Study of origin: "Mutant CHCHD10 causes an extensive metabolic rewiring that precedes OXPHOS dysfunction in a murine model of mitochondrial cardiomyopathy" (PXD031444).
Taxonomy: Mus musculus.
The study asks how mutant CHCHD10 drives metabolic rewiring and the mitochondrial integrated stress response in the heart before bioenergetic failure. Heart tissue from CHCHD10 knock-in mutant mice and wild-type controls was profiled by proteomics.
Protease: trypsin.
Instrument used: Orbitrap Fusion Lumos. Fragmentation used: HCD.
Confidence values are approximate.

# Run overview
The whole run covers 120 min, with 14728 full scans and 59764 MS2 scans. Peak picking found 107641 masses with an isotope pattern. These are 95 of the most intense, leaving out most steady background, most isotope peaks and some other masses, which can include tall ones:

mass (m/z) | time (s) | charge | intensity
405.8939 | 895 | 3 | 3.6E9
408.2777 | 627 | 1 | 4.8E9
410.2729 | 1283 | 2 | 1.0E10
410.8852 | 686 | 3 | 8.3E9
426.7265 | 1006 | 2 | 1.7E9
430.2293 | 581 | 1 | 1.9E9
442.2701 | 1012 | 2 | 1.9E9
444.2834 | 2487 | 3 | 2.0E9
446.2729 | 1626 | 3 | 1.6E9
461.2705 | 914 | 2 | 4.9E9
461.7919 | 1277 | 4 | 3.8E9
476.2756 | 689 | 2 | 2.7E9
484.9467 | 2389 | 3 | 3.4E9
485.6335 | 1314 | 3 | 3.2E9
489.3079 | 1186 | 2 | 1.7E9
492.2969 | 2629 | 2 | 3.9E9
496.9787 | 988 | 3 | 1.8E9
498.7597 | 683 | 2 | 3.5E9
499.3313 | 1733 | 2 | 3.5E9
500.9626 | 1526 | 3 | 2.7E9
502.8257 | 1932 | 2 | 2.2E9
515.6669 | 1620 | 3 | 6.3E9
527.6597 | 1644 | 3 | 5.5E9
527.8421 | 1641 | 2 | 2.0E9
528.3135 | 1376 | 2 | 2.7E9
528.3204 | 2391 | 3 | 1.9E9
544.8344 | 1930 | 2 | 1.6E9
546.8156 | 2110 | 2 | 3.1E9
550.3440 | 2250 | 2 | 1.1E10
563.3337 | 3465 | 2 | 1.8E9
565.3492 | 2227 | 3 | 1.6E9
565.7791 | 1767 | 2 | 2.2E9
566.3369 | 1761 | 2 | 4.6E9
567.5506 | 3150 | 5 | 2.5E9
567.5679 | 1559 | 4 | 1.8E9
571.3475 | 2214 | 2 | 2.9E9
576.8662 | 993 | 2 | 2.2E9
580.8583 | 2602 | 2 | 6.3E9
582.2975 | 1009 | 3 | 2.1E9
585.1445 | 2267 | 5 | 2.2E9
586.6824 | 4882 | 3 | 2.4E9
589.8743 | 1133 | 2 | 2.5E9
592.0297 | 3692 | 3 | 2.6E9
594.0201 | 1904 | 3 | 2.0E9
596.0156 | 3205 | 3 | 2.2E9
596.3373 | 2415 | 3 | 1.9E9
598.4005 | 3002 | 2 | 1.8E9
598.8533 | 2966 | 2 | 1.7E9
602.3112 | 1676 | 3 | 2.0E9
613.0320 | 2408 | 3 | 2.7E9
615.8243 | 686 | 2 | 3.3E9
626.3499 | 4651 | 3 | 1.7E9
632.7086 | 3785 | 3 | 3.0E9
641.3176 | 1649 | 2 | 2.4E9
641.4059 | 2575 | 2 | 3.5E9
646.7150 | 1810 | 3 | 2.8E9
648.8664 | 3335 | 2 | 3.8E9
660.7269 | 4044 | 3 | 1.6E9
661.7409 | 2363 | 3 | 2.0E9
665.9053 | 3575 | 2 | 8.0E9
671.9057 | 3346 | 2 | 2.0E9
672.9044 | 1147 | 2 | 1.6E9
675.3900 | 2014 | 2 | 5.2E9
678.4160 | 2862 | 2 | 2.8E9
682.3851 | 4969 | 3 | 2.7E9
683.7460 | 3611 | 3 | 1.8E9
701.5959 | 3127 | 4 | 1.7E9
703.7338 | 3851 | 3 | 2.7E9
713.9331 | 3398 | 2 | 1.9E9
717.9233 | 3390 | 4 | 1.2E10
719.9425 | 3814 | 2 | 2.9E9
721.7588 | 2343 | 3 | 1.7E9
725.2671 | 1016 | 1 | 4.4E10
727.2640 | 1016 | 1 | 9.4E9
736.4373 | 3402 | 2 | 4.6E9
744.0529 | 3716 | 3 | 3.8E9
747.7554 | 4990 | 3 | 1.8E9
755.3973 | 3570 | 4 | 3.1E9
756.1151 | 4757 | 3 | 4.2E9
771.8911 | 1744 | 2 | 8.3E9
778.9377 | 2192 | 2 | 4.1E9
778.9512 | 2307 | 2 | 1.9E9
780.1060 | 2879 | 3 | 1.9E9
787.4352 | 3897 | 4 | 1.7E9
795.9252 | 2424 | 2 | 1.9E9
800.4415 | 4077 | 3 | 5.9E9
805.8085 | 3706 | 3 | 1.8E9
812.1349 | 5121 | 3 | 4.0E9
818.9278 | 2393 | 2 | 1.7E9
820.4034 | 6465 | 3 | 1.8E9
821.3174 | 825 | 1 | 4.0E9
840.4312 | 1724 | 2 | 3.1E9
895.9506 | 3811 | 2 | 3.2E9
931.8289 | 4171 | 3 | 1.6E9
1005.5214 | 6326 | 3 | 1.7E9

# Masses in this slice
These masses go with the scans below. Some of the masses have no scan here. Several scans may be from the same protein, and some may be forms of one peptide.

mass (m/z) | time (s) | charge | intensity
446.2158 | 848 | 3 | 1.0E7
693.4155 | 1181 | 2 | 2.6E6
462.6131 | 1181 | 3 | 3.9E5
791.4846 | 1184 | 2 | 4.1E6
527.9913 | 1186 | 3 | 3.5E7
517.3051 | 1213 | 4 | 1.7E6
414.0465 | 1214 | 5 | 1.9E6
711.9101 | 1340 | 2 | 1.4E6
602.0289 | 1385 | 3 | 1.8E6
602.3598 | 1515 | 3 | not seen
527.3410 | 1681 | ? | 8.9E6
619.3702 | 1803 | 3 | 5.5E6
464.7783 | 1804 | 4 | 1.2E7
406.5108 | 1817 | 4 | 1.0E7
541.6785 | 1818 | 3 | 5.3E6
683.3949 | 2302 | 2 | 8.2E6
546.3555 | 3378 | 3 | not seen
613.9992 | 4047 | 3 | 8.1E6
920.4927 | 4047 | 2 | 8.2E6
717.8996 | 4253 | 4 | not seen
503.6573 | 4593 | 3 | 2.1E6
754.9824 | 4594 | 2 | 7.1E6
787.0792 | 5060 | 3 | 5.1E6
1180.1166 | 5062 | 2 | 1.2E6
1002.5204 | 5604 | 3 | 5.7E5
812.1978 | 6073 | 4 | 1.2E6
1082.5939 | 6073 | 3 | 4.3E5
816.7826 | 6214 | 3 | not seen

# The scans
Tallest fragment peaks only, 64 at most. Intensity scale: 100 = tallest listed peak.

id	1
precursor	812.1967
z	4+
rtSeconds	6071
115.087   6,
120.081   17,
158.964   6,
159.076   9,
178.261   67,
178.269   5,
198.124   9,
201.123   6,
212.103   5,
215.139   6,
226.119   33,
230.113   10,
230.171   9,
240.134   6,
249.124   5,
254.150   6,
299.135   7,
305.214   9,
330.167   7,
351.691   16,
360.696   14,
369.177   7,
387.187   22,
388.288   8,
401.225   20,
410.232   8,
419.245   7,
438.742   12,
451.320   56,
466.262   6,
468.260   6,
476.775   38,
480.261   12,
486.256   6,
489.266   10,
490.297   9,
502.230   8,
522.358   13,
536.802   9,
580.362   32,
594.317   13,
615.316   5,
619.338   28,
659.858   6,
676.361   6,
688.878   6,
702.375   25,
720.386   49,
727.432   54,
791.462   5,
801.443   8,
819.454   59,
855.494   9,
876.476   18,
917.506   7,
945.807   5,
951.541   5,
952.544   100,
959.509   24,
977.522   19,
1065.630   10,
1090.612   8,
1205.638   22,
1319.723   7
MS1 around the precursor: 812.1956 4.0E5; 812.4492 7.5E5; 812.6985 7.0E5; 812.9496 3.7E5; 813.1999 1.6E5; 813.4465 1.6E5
ID: [+304.2071]-GQETVGTLDLGGASTQITFLPQFEK[+304.2071]
Estimated probability: 0.99
Ions assigned: [(451.320, "y1 +K[+304.2071]"), (580.362, "y2 +E"), (727.432, "y3 +F"), (855.494, "y4 +Q"), (952.544, "y5 +P"), (476.775, "y5^2"), (1065.630, "y6 +L"), (490.297, "b2 +[+304.2071]-GQ"), (619.338, "b3 +E"), (720.386, "b4 +T"), (819.454, "b5 +V"), (876.476, "b6 +G"), (977.522, "b7 +T"), (1090.612, "b8 +L"), (1205.638, "b9 +D"), (419.245, "y4-H2O^2"), (468.260, "y5-NH3^2"), (702.375, "b4-H2O"), (801.443, "b5-H2O"), (959.509, "b7-H2O"), (791.462, "a5"), (159.076, "internal-GT"), (198.124, "internal-PQ-CO"), (201.123, "internal-TV"), (212.103, "internal-TQ-H2O"), (215.139, "internal-TL"), (226.119, "internal-PQ"), (230.113, "internal-TQ"), (249.124, "internal-TF"), (330.167, "internal-ETV"), (387.187, "internal-ETVG"), (502.230, "internal-PQFE"), (120.081, "immonium F"), (305.214, "tag ion")]

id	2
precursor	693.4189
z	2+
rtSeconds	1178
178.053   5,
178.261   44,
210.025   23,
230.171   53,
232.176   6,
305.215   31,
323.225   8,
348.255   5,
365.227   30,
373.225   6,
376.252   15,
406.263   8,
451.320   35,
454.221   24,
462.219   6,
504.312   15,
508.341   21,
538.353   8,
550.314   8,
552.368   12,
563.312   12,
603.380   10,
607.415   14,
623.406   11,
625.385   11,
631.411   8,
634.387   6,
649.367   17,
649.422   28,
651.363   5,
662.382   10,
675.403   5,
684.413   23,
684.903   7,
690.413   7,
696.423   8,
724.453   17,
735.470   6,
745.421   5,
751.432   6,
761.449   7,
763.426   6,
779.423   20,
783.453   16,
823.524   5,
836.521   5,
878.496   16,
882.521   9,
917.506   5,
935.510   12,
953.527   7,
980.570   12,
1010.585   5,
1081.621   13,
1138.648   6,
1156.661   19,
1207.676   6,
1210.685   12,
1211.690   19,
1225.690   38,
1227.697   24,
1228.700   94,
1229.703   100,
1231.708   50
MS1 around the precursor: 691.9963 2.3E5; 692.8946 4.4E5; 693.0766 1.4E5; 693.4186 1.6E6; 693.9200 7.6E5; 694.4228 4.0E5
ID: [+304.2071]-AQVSASSK[+304.2071]
Estimated probability: 0.99
Ions assigned: [(451.320, "y1 +K[+304.2071]"), (538.353, "y2 +S"), (625.385, "y3 +S"), (696.423, "y4 +A"), (783.453, "y5 +S"), (882.521, "y6 +V"), (1010.585, "y7 +Q"), (376.252, "b1 +[+304.2071]-A"), (504.312, "b2 +Q"), (603.380, "b3 +V"), (690.413, "b4 +S"), (761.449, "b5 +A"), (935.510, "b7 +SS"), (917.506, "b7-H2O"), (348.255, "a1"), (684.413, "precursor-H2O^2"), (684.903, "precursor-NH3^2"), (305.215, "tag ion")]

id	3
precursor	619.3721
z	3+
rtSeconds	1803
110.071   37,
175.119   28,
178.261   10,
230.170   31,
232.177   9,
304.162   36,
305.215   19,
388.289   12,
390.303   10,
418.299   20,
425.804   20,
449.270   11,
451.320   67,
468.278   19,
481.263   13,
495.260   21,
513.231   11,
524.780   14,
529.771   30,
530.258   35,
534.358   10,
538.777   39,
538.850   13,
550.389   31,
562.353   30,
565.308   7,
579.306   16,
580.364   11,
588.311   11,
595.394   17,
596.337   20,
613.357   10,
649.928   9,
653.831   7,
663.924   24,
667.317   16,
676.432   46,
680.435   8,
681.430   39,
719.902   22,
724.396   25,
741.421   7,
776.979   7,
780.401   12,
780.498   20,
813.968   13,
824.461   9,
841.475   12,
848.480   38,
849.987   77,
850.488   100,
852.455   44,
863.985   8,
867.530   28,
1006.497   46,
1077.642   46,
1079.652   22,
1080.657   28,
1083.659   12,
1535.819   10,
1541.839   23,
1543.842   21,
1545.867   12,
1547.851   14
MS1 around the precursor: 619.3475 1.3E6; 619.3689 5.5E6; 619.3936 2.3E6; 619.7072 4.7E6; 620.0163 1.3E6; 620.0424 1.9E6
ID: [+304.2071]-IK[+304.2071]PEIHPEER
Estimated probability: 0.90
Ions assigned: [(175.119, "y1 +R"), (304.162, "y2 +E"), (530.258, "y4 +PE"), (667.317, "y5 +H"), (780.401, "y6 +I"), (1006.497, "y8 +PE"), (719.902, "y9^2 +K[+304.2071]"), (418.299, "b1 +[+304.2071]-I"), (425.804, "b2^2 +K[+304.2071]"), (538.850, "b4^2 +PE"), (595.394, "b5^2 +I"), (663.924, "b6^2 +H"), (776.979, "b8^2 +PE"), (513.231, "y4-NH3"), (390.303, "a1"), (110.071, "immonium H"), (305.215, "tag ion")]

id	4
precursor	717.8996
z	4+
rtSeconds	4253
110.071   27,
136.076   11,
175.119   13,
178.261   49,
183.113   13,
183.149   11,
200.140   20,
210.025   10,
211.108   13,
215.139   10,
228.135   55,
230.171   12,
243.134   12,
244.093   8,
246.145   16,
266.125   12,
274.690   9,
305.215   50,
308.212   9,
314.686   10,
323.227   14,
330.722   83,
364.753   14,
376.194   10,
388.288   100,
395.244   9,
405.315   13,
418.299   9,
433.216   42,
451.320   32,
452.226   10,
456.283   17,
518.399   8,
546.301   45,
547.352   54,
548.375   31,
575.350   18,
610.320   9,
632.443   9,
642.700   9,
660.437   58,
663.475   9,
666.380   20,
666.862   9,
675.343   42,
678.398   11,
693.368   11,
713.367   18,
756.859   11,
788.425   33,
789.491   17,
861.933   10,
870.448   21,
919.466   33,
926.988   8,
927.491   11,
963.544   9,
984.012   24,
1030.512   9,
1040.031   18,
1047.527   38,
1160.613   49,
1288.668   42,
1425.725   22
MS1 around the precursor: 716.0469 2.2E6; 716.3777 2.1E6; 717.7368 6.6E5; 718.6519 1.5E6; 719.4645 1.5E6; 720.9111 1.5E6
ID: INK[+304.2071]IENISNLHQLQMLELGSNR
Estimated probability: 0.99
Ions assigned: [(175.119, "y1 +R"), (376.194, "y3 +SN"), (433.216, "y4 +G"), (546.301, "y5 +L"), (675.343, "y6 +E"), (788.425, "y7 +L"), (919.466, "y8 +M"), (1047.527, "y9 +Q"), (1160.613, "y10 +L"), (1288.668, "y11 +Q"), (1425.725, "y12 +H"), (713.367, "y12^2"), (870.448, "y15^2 +SNL"), (926.988, "y16^2 +I"), (984.012, "y17^2 +N"), (228.135, "b2 +IN"), (660.437, "b3 +K[+304.2071]"), (330.722, "b3^2"), (861.933, "y15-NH3^2"), (211.108, "b2-NH3"), (200.140, "a2"), (632.443, "a3"), (215.139, "internal-IE-CO"), (243.134, "internal-IE"), (244.093, "internal-EN"), (266.125, "internal-HQ"), (452.226, "internal-SNLH"), (547.352, "internal-NK[+304.2071]"), (110.071, "immonium H"), (305.215, "tag ion"), (927.491, "y16^2+i")]

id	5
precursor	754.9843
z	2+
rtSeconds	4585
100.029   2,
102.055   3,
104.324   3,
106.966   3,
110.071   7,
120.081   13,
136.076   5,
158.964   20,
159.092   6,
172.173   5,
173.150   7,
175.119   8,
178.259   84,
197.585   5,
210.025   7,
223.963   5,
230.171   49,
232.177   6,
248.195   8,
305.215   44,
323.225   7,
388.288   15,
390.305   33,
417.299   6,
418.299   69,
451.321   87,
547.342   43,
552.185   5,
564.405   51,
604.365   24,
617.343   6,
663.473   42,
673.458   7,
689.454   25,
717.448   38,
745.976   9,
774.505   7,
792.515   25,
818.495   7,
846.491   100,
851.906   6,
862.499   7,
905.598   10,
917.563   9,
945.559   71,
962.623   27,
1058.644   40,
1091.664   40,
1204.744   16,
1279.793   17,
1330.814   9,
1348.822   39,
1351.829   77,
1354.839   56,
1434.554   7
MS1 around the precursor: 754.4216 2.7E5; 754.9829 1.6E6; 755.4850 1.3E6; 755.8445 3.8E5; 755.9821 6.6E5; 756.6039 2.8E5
ID: [+304.2071]-IEGLEVLK[+304.2071]
Estimated probability: 0.99
Ions assigned: [(451.321, "y1 +K[+304.2071]"), (564.405, "y2 +L"), (663.473, "y3 +V"), (792.515, "y4 +E"), (905.598, "y5 +L"), (962.623, "y6 +G"), (1091.664, "y7 +E"), (418.299, "b1 +[+304.2071]-I"), (547.342, "b2 +E"), (604.365, "b3 +G"), (717.448, "b4 +L"), (846.491, "b5 +E"), (945.559, "b6 +V"), (1058.644, "b7 +L"), (774.505, "y4-H2O"), (390.305, "a1"), (689.454, "a4"), (818.495, "a5"), (917.563, "a6"), (745.976, "precursor-H2O^2"), (102.055, "immonium E"), (305.215, "tag ion")]

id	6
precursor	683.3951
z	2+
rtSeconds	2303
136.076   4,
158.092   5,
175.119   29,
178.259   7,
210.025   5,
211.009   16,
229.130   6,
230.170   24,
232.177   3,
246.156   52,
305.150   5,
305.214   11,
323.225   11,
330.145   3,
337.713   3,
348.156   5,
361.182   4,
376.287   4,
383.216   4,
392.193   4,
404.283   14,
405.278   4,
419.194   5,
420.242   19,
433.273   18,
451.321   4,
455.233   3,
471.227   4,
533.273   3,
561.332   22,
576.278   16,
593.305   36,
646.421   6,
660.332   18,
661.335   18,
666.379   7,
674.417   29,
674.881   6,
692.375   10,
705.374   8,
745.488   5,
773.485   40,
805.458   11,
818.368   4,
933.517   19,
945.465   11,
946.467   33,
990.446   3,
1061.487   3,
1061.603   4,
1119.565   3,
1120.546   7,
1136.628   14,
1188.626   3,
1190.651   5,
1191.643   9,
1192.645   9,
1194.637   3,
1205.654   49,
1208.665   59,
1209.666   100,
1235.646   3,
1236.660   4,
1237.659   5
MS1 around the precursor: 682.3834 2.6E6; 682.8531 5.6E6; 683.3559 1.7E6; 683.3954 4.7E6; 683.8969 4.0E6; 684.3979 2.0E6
ID: [+304.2071]-QQLVPSYAR
Estimated probability: 0.99
Ions assigned: [(175.119, "y1 +R"), (246.156, "y2 +A"), (593.305, "y5 +PSY"), (692.375, "y6 +V"), (805.458, "y7 +L"), (933.517, "y8 +Q"), (433.273, "b1 +[+304.2071]-Q"), (561.332, "b2 +Q"), (674.417, "b3 +L"), (773.485, "b4 +V"), (158.092, "y1-NH3"), (229.130, "y2-NH3"), (392.193, "y3-NH3"), (576.278, "y5-NH3"), (405.278, "a1"), (646.421, "a3"), (745.488, "a4"), (674.881, "precursor-NH3^2"), (330.145, "internal-PSY-H2O"), (348.156, "internal-PSY"), (419.194, "internal-PSYA"), (136.076, "immonium Y"), (305.214, "tag ion")]

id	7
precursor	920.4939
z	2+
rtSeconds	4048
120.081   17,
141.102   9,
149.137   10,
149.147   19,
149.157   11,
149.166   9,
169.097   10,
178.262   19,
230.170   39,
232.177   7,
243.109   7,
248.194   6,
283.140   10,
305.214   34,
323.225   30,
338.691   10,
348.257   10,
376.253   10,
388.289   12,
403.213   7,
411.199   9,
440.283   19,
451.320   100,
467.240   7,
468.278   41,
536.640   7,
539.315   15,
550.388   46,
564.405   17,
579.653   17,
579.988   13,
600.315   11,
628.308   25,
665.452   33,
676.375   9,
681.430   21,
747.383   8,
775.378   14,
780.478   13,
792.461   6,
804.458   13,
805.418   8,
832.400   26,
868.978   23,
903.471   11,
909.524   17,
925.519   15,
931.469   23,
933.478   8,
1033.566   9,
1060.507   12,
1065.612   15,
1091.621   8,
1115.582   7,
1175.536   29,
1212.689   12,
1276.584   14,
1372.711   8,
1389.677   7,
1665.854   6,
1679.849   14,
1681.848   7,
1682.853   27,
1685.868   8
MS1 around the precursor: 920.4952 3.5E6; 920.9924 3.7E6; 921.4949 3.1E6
ID: [+304.2071]-YC[+57.0215]FGVEDTLK[+304.2071]
Estimated probability: 0.99
Ions assigned: [(451.320, "y1 +K[+304.2071]"), (564.405, "y2 +L"), (665.452, "y3 +T"), (780.478, "y4 +D"), (909.524, "y5 +E"), (1065.612, "y7 +GV"), (1212.689, "y8 +F"), (1372.711, "y9 +C[+57.0215]"), (468.278, "b1 +[+304.2071]-Y"), (628.308, "b2 +C[+57.0215]"), (775.378, "b3 +F"), (832.400, "b4 +G"), (931.469, "b5 +V"), (1060.507, "b6 +E"), (1175.536, "b7 +D"), (1276.584, "b8 +T"), (1389.677, "b9 +L"), (440.283, "a1"), (600.315, "a2"), (747.383, "a3"), (903.471, "a5"), (120.081, "immonium F"), (305.214, "tag ion")]

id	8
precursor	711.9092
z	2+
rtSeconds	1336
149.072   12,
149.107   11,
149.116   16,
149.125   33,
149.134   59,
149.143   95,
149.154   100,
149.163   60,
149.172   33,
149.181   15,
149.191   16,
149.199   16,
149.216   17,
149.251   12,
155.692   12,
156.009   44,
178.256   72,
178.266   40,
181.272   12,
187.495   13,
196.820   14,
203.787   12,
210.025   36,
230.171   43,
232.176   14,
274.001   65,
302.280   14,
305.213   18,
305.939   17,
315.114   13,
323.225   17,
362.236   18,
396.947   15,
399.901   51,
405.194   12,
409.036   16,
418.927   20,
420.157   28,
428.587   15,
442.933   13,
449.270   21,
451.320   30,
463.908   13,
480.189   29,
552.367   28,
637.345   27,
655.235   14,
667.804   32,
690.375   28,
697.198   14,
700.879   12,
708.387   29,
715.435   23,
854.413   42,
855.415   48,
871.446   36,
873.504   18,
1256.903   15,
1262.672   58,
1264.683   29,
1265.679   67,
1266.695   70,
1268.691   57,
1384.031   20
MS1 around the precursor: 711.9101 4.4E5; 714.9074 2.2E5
ID: [+304.2071]-GSTSAYTK[+304.2071]
Estimated probability: 0.90
Ions assigned: [(451.320, "y1 +K[+304.2071]"), (552.367, "y2 +T"), (715.435, "y3 +Y"), (873.504, "y5 +SA"), (362.236, "b1 +[+304.2071]-G"), (449.270, "b2 +S"), (637.345, "b4 +TS"), (708.387, "b5 +A"), (871.446, "b6 +Y"), (690.375, "b5-H2O"), (305.213, "tag ion")]

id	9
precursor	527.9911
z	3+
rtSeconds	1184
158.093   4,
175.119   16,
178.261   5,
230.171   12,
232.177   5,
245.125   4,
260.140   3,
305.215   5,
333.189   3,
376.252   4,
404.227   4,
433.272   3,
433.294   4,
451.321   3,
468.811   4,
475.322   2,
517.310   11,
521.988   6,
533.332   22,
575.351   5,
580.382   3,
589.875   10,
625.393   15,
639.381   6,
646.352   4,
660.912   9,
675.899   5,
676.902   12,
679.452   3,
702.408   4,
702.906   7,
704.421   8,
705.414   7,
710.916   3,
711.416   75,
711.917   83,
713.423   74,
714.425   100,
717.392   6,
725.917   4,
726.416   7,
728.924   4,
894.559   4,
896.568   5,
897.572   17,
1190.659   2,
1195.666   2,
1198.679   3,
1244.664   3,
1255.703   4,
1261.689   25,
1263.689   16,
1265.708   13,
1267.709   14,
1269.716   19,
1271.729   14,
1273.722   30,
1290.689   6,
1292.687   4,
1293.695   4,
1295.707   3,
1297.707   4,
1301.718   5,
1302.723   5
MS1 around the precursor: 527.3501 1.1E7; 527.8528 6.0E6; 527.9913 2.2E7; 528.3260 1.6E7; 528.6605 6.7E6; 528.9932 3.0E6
ID: [+304.2071]-QK[+304.2071]AEIAASR
Estimated probability: 0.99
Ions assigned: [(175.119, "y1 +R"), (333.189, "y3 +AS"), (404.227, "y4 +A"), (517.310, "y5 +I"), (646.352, "y6 +E"), (717.392, "y7 +A"), (575.351, "y8^2 +K[+304.2071]"), (433.272, "b1 +[+304.2071]-Q"), (433.294, "b2^2 +K[+304.2071]"), (468.811, "b3^2 +A"), (533.332, "b4^2 +E"), (589.875, "b5^2 +I"), (625.393, "b6^2 +A"), (660.912, "b7^2 +A"), (158.093, "y1-NH3"), (245.125, "y2-NH3"), (521.988, "precursor-H2O^3"), (305.215, "tag ion")]

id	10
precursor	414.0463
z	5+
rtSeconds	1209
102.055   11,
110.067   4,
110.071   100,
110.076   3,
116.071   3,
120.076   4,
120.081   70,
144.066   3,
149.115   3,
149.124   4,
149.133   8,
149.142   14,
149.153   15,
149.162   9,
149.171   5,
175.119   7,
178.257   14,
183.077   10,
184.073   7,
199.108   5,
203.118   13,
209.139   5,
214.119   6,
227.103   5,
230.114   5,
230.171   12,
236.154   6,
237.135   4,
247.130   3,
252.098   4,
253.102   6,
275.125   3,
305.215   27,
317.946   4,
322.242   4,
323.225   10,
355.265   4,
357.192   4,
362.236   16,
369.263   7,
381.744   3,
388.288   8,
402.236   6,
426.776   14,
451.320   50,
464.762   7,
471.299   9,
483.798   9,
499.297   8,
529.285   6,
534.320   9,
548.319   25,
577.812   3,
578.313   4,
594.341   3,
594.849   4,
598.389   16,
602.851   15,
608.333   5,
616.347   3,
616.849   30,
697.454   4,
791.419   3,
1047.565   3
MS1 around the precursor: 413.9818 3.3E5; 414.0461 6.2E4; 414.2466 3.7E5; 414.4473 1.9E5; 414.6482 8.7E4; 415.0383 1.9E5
ID: [+304.2071]-K[+304.2071]DNEHHVFK[+304.2071]
Estimated probability: 0.99
Ions assigned: [(451.320, "y1 +K[+304.2071]"), (598.389, "y2 +F"), (697.454, "y3 +V"), (369.263, "b1^2 +[+304.2071]-K[+304.2071]"), (426.776, "b2^2 +D"), (483.798, "b3^2 +N"), (548.319, "b4^2 +E"), (616.849, "b5^2 +H"), (608.333, "b5-NH3^2"), (209.139, "internal-HV-CO"), (237.135, "internal-HV"), (247.130, "internal-HH-CO"), (275.125, "internal-HH"), (102.055, "immonium E"), (110.071, "immonium H"), (120.081, "immonium F"), (305.215, "tag ion")]

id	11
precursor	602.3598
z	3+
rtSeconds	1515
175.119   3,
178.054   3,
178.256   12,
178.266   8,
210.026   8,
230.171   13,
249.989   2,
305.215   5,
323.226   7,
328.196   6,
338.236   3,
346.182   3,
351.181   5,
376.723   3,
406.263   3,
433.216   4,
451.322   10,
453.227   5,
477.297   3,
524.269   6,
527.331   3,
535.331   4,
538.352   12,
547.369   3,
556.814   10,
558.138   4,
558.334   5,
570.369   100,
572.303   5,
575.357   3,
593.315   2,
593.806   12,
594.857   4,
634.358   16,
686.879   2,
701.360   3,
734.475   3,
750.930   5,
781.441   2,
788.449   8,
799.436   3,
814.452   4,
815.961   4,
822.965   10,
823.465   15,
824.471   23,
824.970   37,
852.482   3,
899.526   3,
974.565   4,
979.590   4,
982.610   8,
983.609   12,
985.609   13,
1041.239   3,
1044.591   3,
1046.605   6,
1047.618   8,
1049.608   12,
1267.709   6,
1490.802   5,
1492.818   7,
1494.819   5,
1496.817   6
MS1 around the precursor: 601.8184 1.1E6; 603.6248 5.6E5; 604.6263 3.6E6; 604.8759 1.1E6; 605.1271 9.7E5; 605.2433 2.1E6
ID: [+304.2071]-NRPPLAAGAN[+0.9840]SK[+304.2071]
Estimated probability: 0.35
Competing matches: none of these - 0.65
Ions assigned: [(451.322, "y1 +K[+304.2071]"), (538.352, "y2 +S"), (781.441, "y5 +GAN[+0.9840]"), (852.482, "y6 +A"), (575.357, "b2 +[+304.2071]-NR"), (477.297, "b6^2"), (1267.709, "b10"), (634.358, "b10^2"), (558.334, "b2-NH3"), (328.196, "b3-NH3^2"), (376.723, "b4-NH3^2"), (547.369, "a2"), (305.215, "tag ion")]

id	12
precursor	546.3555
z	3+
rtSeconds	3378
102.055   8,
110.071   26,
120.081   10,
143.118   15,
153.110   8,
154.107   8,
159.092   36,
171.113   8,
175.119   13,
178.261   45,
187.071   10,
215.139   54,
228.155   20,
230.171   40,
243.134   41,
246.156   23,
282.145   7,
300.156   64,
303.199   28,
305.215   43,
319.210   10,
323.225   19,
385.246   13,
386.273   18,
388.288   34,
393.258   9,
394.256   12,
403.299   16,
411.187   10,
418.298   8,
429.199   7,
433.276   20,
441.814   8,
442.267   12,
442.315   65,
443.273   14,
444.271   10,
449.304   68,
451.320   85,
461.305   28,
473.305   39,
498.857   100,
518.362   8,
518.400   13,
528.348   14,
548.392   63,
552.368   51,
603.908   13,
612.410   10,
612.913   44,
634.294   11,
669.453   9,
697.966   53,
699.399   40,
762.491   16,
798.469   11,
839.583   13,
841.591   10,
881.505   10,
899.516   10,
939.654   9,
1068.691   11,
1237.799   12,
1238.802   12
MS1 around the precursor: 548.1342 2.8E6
ID: IEGLEVLK[+304.2071]K[+304.2071]
Estimated probability: 0.99
Ions assigned: [(451.320, "y1 +K[+304.2071]"), (442.315, "y2^2 +K[+304.2071]"), (498.857, "y3^2 +L"), (548.392, "y4^2 +V"), (612.913, "y5^2 +E"), (669.453, "y6^2 +L"), (697.966, "y7^2 +G"), (762.491, "y8^2 +E"), (243.134, "b2 +IE"), (300.156, "b3 +G"), (603.908, "y5-H2O^2"), (282.145, "b3-H2O"), (215.139, "a2"), (429.199, "internal-EGLE"), (102.055, "immonium E"), (305.215, "tag ion")]

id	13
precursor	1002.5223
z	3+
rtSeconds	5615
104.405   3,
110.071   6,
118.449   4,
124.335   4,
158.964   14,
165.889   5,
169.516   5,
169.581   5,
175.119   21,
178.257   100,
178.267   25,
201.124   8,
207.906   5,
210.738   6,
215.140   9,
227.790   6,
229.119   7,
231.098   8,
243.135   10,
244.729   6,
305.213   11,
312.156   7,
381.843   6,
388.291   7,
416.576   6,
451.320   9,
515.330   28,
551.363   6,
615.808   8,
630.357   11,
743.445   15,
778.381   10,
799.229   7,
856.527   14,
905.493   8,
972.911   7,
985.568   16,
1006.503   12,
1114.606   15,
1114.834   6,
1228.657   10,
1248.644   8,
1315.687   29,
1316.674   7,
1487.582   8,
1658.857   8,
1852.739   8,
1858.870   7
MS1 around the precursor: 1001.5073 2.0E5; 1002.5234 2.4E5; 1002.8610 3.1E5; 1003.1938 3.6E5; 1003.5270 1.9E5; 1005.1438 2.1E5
ID: LEDK[+304.2071]DDLDVTELSNEELLDQLVR
Estimated probability: 0.99
Ions assigned: [(175.119, "y1 +R"), (515.330, "y4 +QLV"), (630.357, "y5 +D"), (743.445, "y6 +L"), (856.527, "y7 +L"), (985.568, "y8 +E"), (1114.606, "y9 +E"), (1228.657, "y10 +N"), (1315.687, "y11 +S"), (1658.857, "y14 +TEL"), (243.135, "b2 +LE"), (905.493, "b5 +DK[+304.2071]D"), (1248.644, "b8 +DLD"), (615.808, "b8-H2O^2"), (215.140, "a2"), (305.213, "tag ion")]

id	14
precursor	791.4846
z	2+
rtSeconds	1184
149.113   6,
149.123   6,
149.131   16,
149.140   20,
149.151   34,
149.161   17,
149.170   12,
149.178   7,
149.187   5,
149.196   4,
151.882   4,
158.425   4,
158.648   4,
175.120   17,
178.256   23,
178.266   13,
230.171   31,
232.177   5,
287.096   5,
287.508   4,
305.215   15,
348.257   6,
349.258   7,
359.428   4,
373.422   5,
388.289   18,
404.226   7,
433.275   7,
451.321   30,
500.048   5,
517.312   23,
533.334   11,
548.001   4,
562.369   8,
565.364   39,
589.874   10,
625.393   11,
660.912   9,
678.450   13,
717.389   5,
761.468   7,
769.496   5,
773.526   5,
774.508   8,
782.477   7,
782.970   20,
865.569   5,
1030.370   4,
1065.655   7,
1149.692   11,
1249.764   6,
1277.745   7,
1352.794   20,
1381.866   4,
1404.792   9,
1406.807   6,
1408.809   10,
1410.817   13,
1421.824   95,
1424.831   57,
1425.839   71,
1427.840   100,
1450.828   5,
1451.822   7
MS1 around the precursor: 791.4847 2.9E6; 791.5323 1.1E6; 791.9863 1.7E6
Same neutral mass as scan 9, in a different charge state and at about the same time. The peaks in common include scan 9's b4^2, b5^2, b6^2, b7^2, y1, y4, y5 and y7.
ID: [+304.2071]-QK[+304.2071]AEIAASR
Estimated probability: 0.99
Ions assigned: [(175.120, "y1 +R"), (404.226, "y4 +AAS"), (517.312, "y5 +I"), (717.389, "y7 +AE"), (1149.692, "y8 +K[+304.2071]"), (433.275, "b1 +[+304.2071]-Q"), (865.569, "b2 +K[+304.2071]"), (1065.655, "b4 +AE"), (533.334, "b4^2"), (589.874, "b5^2 +I"), (1249.764, "b6 +A"), (625.393, "b6^2"), (660.912, "b7^2 +A"), (782.477, "precursor-H2O^2"), (782.970, "precursor-NH3^2"), (305.215, "tag ion")]

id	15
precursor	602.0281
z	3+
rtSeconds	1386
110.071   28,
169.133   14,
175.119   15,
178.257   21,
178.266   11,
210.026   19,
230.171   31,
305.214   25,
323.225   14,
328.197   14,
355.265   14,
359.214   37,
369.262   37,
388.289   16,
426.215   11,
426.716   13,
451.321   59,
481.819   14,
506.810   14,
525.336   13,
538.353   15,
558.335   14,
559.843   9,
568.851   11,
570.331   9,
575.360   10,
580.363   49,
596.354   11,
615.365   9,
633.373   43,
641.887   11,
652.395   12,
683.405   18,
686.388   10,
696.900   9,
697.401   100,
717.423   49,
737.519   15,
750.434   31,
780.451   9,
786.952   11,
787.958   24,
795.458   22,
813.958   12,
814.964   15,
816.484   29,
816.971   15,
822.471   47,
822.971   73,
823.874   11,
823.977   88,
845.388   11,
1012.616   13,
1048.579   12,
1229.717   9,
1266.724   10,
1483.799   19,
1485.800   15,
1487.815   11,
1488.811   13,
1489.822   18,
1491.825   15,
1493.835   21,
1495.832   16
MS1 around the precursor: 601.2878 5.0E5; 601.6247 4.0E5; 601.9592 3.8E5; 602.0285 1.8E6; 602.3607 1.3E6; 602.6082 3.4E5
ID: [+304.2071]-NRPPLAAGANSK[+304.2071]
Estimated probability: 0.90
Ions assigned: [(451.321, "y1 +K[+304.2071]"), (538.353, "y2 +S"), (652.395, "y3 +N"), (780.451, "y5 +GA"), (1229.717, "y10"), (615.365, "y10^2"), (575.360, "b2 +[+304.2071]-NR"), (1266.724, "b10"), (558.335, "b2-NH3"), (328.197, "b3-NH3^2"), (596.354, "precursor-NH3^3"), (305.214, "tag ion")]

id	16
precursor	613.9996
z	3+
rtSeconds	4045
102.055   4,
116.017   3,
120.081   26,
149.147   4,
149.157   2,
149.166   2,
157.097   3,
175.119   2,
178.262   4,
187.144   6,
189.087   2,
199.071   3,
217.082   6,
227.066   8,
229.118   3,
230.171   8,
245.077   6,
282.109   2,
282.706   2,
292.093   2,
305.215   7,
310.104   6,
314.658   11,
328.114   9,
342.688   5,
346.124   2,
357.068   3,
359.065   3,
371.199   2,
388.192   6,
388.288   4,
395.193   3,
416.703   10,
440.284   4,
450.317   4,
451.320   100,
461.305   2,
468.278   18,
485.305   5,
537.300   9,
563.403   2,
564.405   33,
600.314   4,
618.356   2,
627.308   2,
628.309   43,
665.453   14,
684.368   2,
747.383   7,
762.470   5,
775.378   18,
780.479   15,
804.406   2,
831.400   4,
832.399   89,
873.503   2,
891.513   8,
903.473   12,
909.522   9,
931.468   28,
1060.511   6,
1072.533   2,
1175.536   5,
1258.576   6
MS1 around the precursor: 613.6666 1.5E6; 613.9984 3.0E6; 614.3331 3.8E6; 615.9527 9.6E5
Same neutral mass as scan 7, in a different charge state and at about the same time. The peaks in common include scan 7's b5, b6, b7, y1, y2, y3, y4 and y5.
ID: [+304.2071]-YC[+57.0215]FGVEDTLK[+304.2071]
Estimated probability: 0.99
Ions assigned: [(451.320, "y1 +K[+304.2071]"), (564.405, "y2 +L"), (282.706, "y2^2"), (665.453, "y3 +T"), (780.479, "y4 +D"), (909.522, "y5 +E"), (468.278, "b1 +[+304.2071]-Y"), (628.309, "b2 +C[+57.0215]"), (775.378, "b3 +F"), (832.399, "b4 +G"), (931.468, "b5 +V"), (1060.511, "b6 +E"), (1175.536, "b7 +D"), (762.470, "y4-H2O"), (891.513, "y5-H2O"), (1258.576, "b8-H2O"), (440.284, "a1"), (600.314, "a2"), (747.383, "a3"), (804.406, "a4"), (903.473, "a5"), (157.097, "internal-GV"), (189.087, "internal-DT-CO"), (199.071, "internal-DT-H2O"), (217.082, "internal-DT"), (227.066, "internal-ED-H2O"), (229.118, "internal-VE"), (245.077, "internal-ED"), (328.114, "internal-EDT-H2O"), (346.124, "internal-EDT"), (102.055, "immonium E"), (120.081, "immonium F"), (305.215, "tag ion")]

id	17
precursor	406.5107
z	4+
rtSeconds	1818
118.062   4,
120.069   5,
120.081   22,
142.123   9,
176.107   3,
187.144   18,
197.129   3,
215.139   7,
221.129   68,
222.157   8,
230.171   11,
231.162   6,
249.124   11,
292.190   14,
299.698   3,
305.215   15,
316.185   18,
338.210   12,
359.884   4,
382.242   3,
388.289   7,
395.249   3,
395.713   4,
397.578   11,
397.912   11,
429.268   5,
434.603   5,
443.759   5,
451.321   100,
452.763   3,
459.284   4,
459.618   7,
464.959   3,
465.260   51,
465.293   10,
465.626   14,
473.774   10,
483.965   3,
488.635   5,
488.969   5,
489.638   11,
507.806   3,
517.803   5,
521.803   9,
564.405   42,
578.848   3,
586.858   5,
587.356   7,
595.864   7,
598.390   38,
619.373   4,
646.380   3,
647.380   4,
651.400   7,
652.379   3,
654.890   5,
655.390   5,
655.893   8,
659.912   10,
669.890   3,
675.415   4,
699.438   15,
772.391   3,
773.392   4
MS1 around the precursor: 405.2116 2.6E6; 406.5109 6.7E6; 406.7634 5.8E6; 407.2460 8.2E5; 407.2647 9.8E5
ID: [+304.2071]-RVDRDILK[+304.2071]
Estimated probability: 0.98
Ions assigned: [(451.321, "y1 +K[+304.2071]"), (564.405, "y2 +L"), (231.162, "b1^2 +[+304.2071]-R"), (675.415, "b3 +VD"), (338.210, "b3^2"), (473.774, "b5^2 +RD"), (316.185, "b5^3"), (586.858, "b7^2 +IL"), (465.260, "b5-NH3^2"), (521.803, "b6-NH3^2"), (305.215, "tag ion"), (587.356, "b7^2+i")]

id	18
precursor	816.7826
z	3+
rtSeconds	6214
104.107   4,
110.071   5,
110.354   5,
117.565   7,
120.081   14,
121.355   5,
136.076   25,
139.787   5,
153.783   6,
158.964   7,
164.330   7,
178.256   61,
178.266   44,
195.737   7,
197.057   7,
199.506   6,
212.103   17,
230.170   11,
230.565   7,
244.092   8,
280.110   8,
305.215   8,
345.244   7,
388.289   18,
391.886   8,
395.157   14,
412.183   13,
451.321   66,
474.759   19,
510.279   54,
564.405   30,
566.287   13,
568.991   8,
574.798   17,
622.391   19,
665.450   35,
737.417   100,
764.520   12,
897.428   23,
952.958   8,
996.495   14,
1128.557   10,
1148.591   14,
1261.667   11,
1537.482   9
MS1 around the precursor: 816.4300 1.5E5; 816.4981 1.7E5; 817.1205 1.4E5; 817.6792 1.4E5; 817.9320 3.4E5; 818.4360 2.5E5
ID: [+304.2071]-FGIDPNAELMYEVTLK[+304.2071]
Estimated probability: 0.99
Ions assigned: [(451.321, "y1 +K[+304.2071]"), (564.405, "y2 +L"), (665.450, "y3 +T"), (764.520, "y4 +V"), (622.391, "b3 +[+304.2071]-FGI"), (737.417, "b4 +D"), (1148.591, "b8"), (1261.667, "b9 +L"), (212.103, "internal-PN"), (412.183, "internal-PNAE"), (120.081, "immonium F"), (136.076, "immonium Y"), (305.215, "tag ion")]

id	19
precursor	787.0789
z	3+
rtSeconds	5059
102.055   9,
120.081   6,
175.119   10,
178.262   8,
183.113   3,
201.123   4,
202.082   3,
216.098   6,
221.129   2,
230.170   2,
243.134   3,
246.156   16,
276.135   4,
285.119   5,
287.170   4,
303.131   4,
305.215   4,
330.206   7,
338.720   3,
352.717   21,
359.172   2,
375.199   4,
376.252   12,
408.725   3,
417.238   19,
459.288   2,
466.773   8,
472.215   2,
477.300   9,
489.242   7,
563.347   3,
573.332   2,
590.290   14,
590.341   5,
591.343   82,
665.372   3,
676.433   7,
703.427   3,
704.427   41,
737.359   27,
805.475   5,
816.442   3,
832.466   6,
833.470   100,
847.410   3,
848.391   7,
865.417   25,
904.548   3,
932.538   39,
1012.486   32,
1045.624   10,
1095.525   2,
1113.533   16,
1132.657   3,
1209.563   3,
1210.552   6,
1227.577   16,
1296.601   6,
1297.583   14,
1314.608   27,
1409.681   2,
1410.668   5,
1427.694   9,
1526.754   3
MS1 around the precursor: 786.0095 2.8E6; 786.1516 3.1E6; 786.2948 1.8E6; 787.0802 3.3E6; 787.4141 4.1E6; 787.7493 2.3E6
ID: [+304.2071]-ATNIEVLSNTFQFTNEAR
Estimated probability: 0.99
Ions assigned: [(175.119, "y1 +R"), (246.156, "y2 +A"), (375.199, "y3 +E"), (489.242, "y4 +N"), (590.290, "y5 +T"), (737.359, "y6 +F"), (865.417, "y7 +Q"), (1012.486, "y8 +F"), (1113.533, "y9 +T"), (1227.577, "y10 +N"), (1314.608, "y11 +S"), (1427.694, "y12 +L"), (1526.754, "y13 +V"), (376.252, "b1 +[+304.2071]-A"), (477.300, "b2 +T"), (591.343, "b3 +N"), (704.427, "b4 +I"), (833.470, "b5 +E"), (932.538, "b6 +V"), (1045.624, "b7 +L"), (1132.657, "b8 +S"), (472.215, "y4-NH3"), (847.410, "y7-H2O"), (848.391, "y7-NH3"), (1095.525, "y9-H2O"), (1209.563, "y10-H2O"), (1210.552, "y10-NH3"), (1296.601, "y11-H2O"), (1297.583, "y11-NH3"), (1409.681, "y12-H2O"), (1410.668, "y12-NH3"), (459.288, "b2-H2O"), (573.332, "b3-H2O"), (816.442, "b5-NH3"), (563.347, "a3"), (676.433, "a4"), (805.475, "a5"), (904.548, "a6"), (183.113, "internal-LS-H2O"), (201.123, "internal-LS"), (202.082, "internal-SN"), (216.098, "internal-TN"), (243.134, "internal-IE"), (276.135, "internal-FQ"), (285.119, "internal-SNT-H2O"), (303.131, "internal-SNT"), (102.055, "immonium E"), (120.081, "immonium F"), (305.215, "tag ion")]

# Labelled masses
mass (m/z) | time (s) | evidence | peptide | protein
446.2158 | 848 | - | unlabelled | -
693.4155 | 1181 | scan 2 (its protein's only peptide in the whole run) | [+304.2071]-AQVSASSK[+304.2071] | Slc25a26 (rests on one peptide)
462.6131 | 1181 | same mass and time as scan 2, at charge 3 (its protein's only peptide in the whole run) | [+304.2071]-AQVSASSK[+304.2071] | Slc25a26 (rests on one peptide)
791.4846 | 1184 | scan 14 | [+304.2071]-QK[+304.2071]AEIAASR | Jph2 (or a close relative)
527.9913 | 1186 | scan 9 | [+304.2071]-QK[+304.2071]AEIAASR | Jph2 (or a close relative)
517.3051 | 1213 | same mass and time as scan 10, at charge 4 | [+304.2071]-K[+304.2071]DNEHHVFK[+304.2071] | Cfb
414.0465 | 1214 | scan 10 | [+304.2071]-K[+304.2071]DNEHHVFK[+304.2071] | Cfb
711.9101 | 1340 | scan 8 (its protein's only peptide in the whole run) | [+304.2071]-GSTSAYTK[+304.2071] | Snupn (rests on one peptide)
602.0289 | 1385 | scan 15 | [+304.2071]-NRPPLAAGANSK[+304.2071] | Tmpo
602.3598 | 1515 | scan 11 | [+304.2071]-NRPPLAAGAN[+0.9840]SK[+304.2071] (only a guess) | Tmpo, if the peptide is right
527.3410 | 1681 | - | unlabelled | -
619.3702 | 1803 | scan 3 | [+304.2071]-IK[+304.2071]PEIHPEER | Csde1
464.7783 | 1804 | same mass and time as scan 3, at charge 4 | [+304.2071]-IK[+304.2071]PEIHPEER | Csde1
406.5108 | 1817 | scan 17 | [+304.2071]-RVDRDILK[+304.2071] | Tmpo
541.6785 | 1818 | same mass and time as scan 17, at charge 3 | [+304.2071]-RVDRDILK[+304.2071] | Tmpo
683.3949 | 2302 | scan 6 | [+304.2071]-QQLVPSYAR | Cfb
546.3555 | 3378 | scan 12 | IEGLEVLK[+304.2071]K[+304.2071] | Ppp1r7
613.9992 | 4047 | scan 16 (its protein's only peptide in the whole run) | [+304.2071]-YC[+57.0215]FGVEDTLK[+304.2071] | Etf1 (rests on one peptide)
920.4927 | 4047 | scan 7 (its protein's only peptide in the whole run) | [+304.2071]-YC[+57.0215]FGVEDTLK[+304.2071] | Etf1 (rests on one peptide)
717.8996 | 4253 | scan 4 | INK[+304.2071]IENISNLHQLQMLELGSNR | Ppp1r7
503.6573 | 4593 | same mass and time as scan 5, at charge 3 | [+304.2071]-IEGLEVLK[+304.2071] | Ppp1r7
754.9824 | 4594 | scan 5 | [+304.2071]-IEGLEVLK[+304.2071] | Ppp1r7
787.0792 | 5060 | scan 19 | [+304.2071]-ATNIEVLSNTFQFTNEAR | Csde1
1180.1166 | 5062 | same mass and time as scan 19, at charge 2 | [+304.2071]-ATNIEVLSNTFQFTNEAR | Csde1
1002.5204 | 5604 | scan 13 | LEDK[+304.2071]DDLDVTELSNEELLDQLVR | Tmpo
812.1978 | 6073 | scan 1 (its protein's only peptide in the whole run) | [+304.2071]-GQETVGTLDLGGASTQITFLPQFEK[+304.2071] | Entpd5 (rests on one peptide)
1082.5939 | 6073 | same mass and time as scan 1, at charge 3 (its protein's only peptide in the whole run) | [+304.2071]-GQETVGTLDLGGASTQITFLPQFEK[+304.2071] | Entpd5 (rests on one peptide)
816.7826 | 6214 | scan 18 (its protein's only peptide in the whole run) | [+304.2071]-FGIDPNAELMYEVTLK[+304.2071] | Fkbp5 (rests on one peptide)

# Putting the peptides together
- Scans 3 and 19: 2 peptides of Cold shock domain-containing protein E1 (Csde1, Q91W50). These scans cover residues 90-99 and 331-348 of its 798 residues.
- Scans 4, 5 and 12: 3 peptides of Protein phosphatase 1 regulatory subunit 7 (Ppp1r7, Q3UM45). These scans cover residues 92-100 and 177-198 of its 361 residues.
- Scans 6 and 10: 2 peptides of Complement factor B (Cfb, P04186). These scans cover residues 443-451 and 728-736 of its 761 residues.
- Scans 13, 15 and 17: 3 peptides of Lamina-associated polypeptide 2, isoforms beta/delta/epsilon/gamma (Tmpo, Q61029). These scans cover residues 49-60, 103-125 and 338-345 of its 452 residues. Scan 11 may belong here too.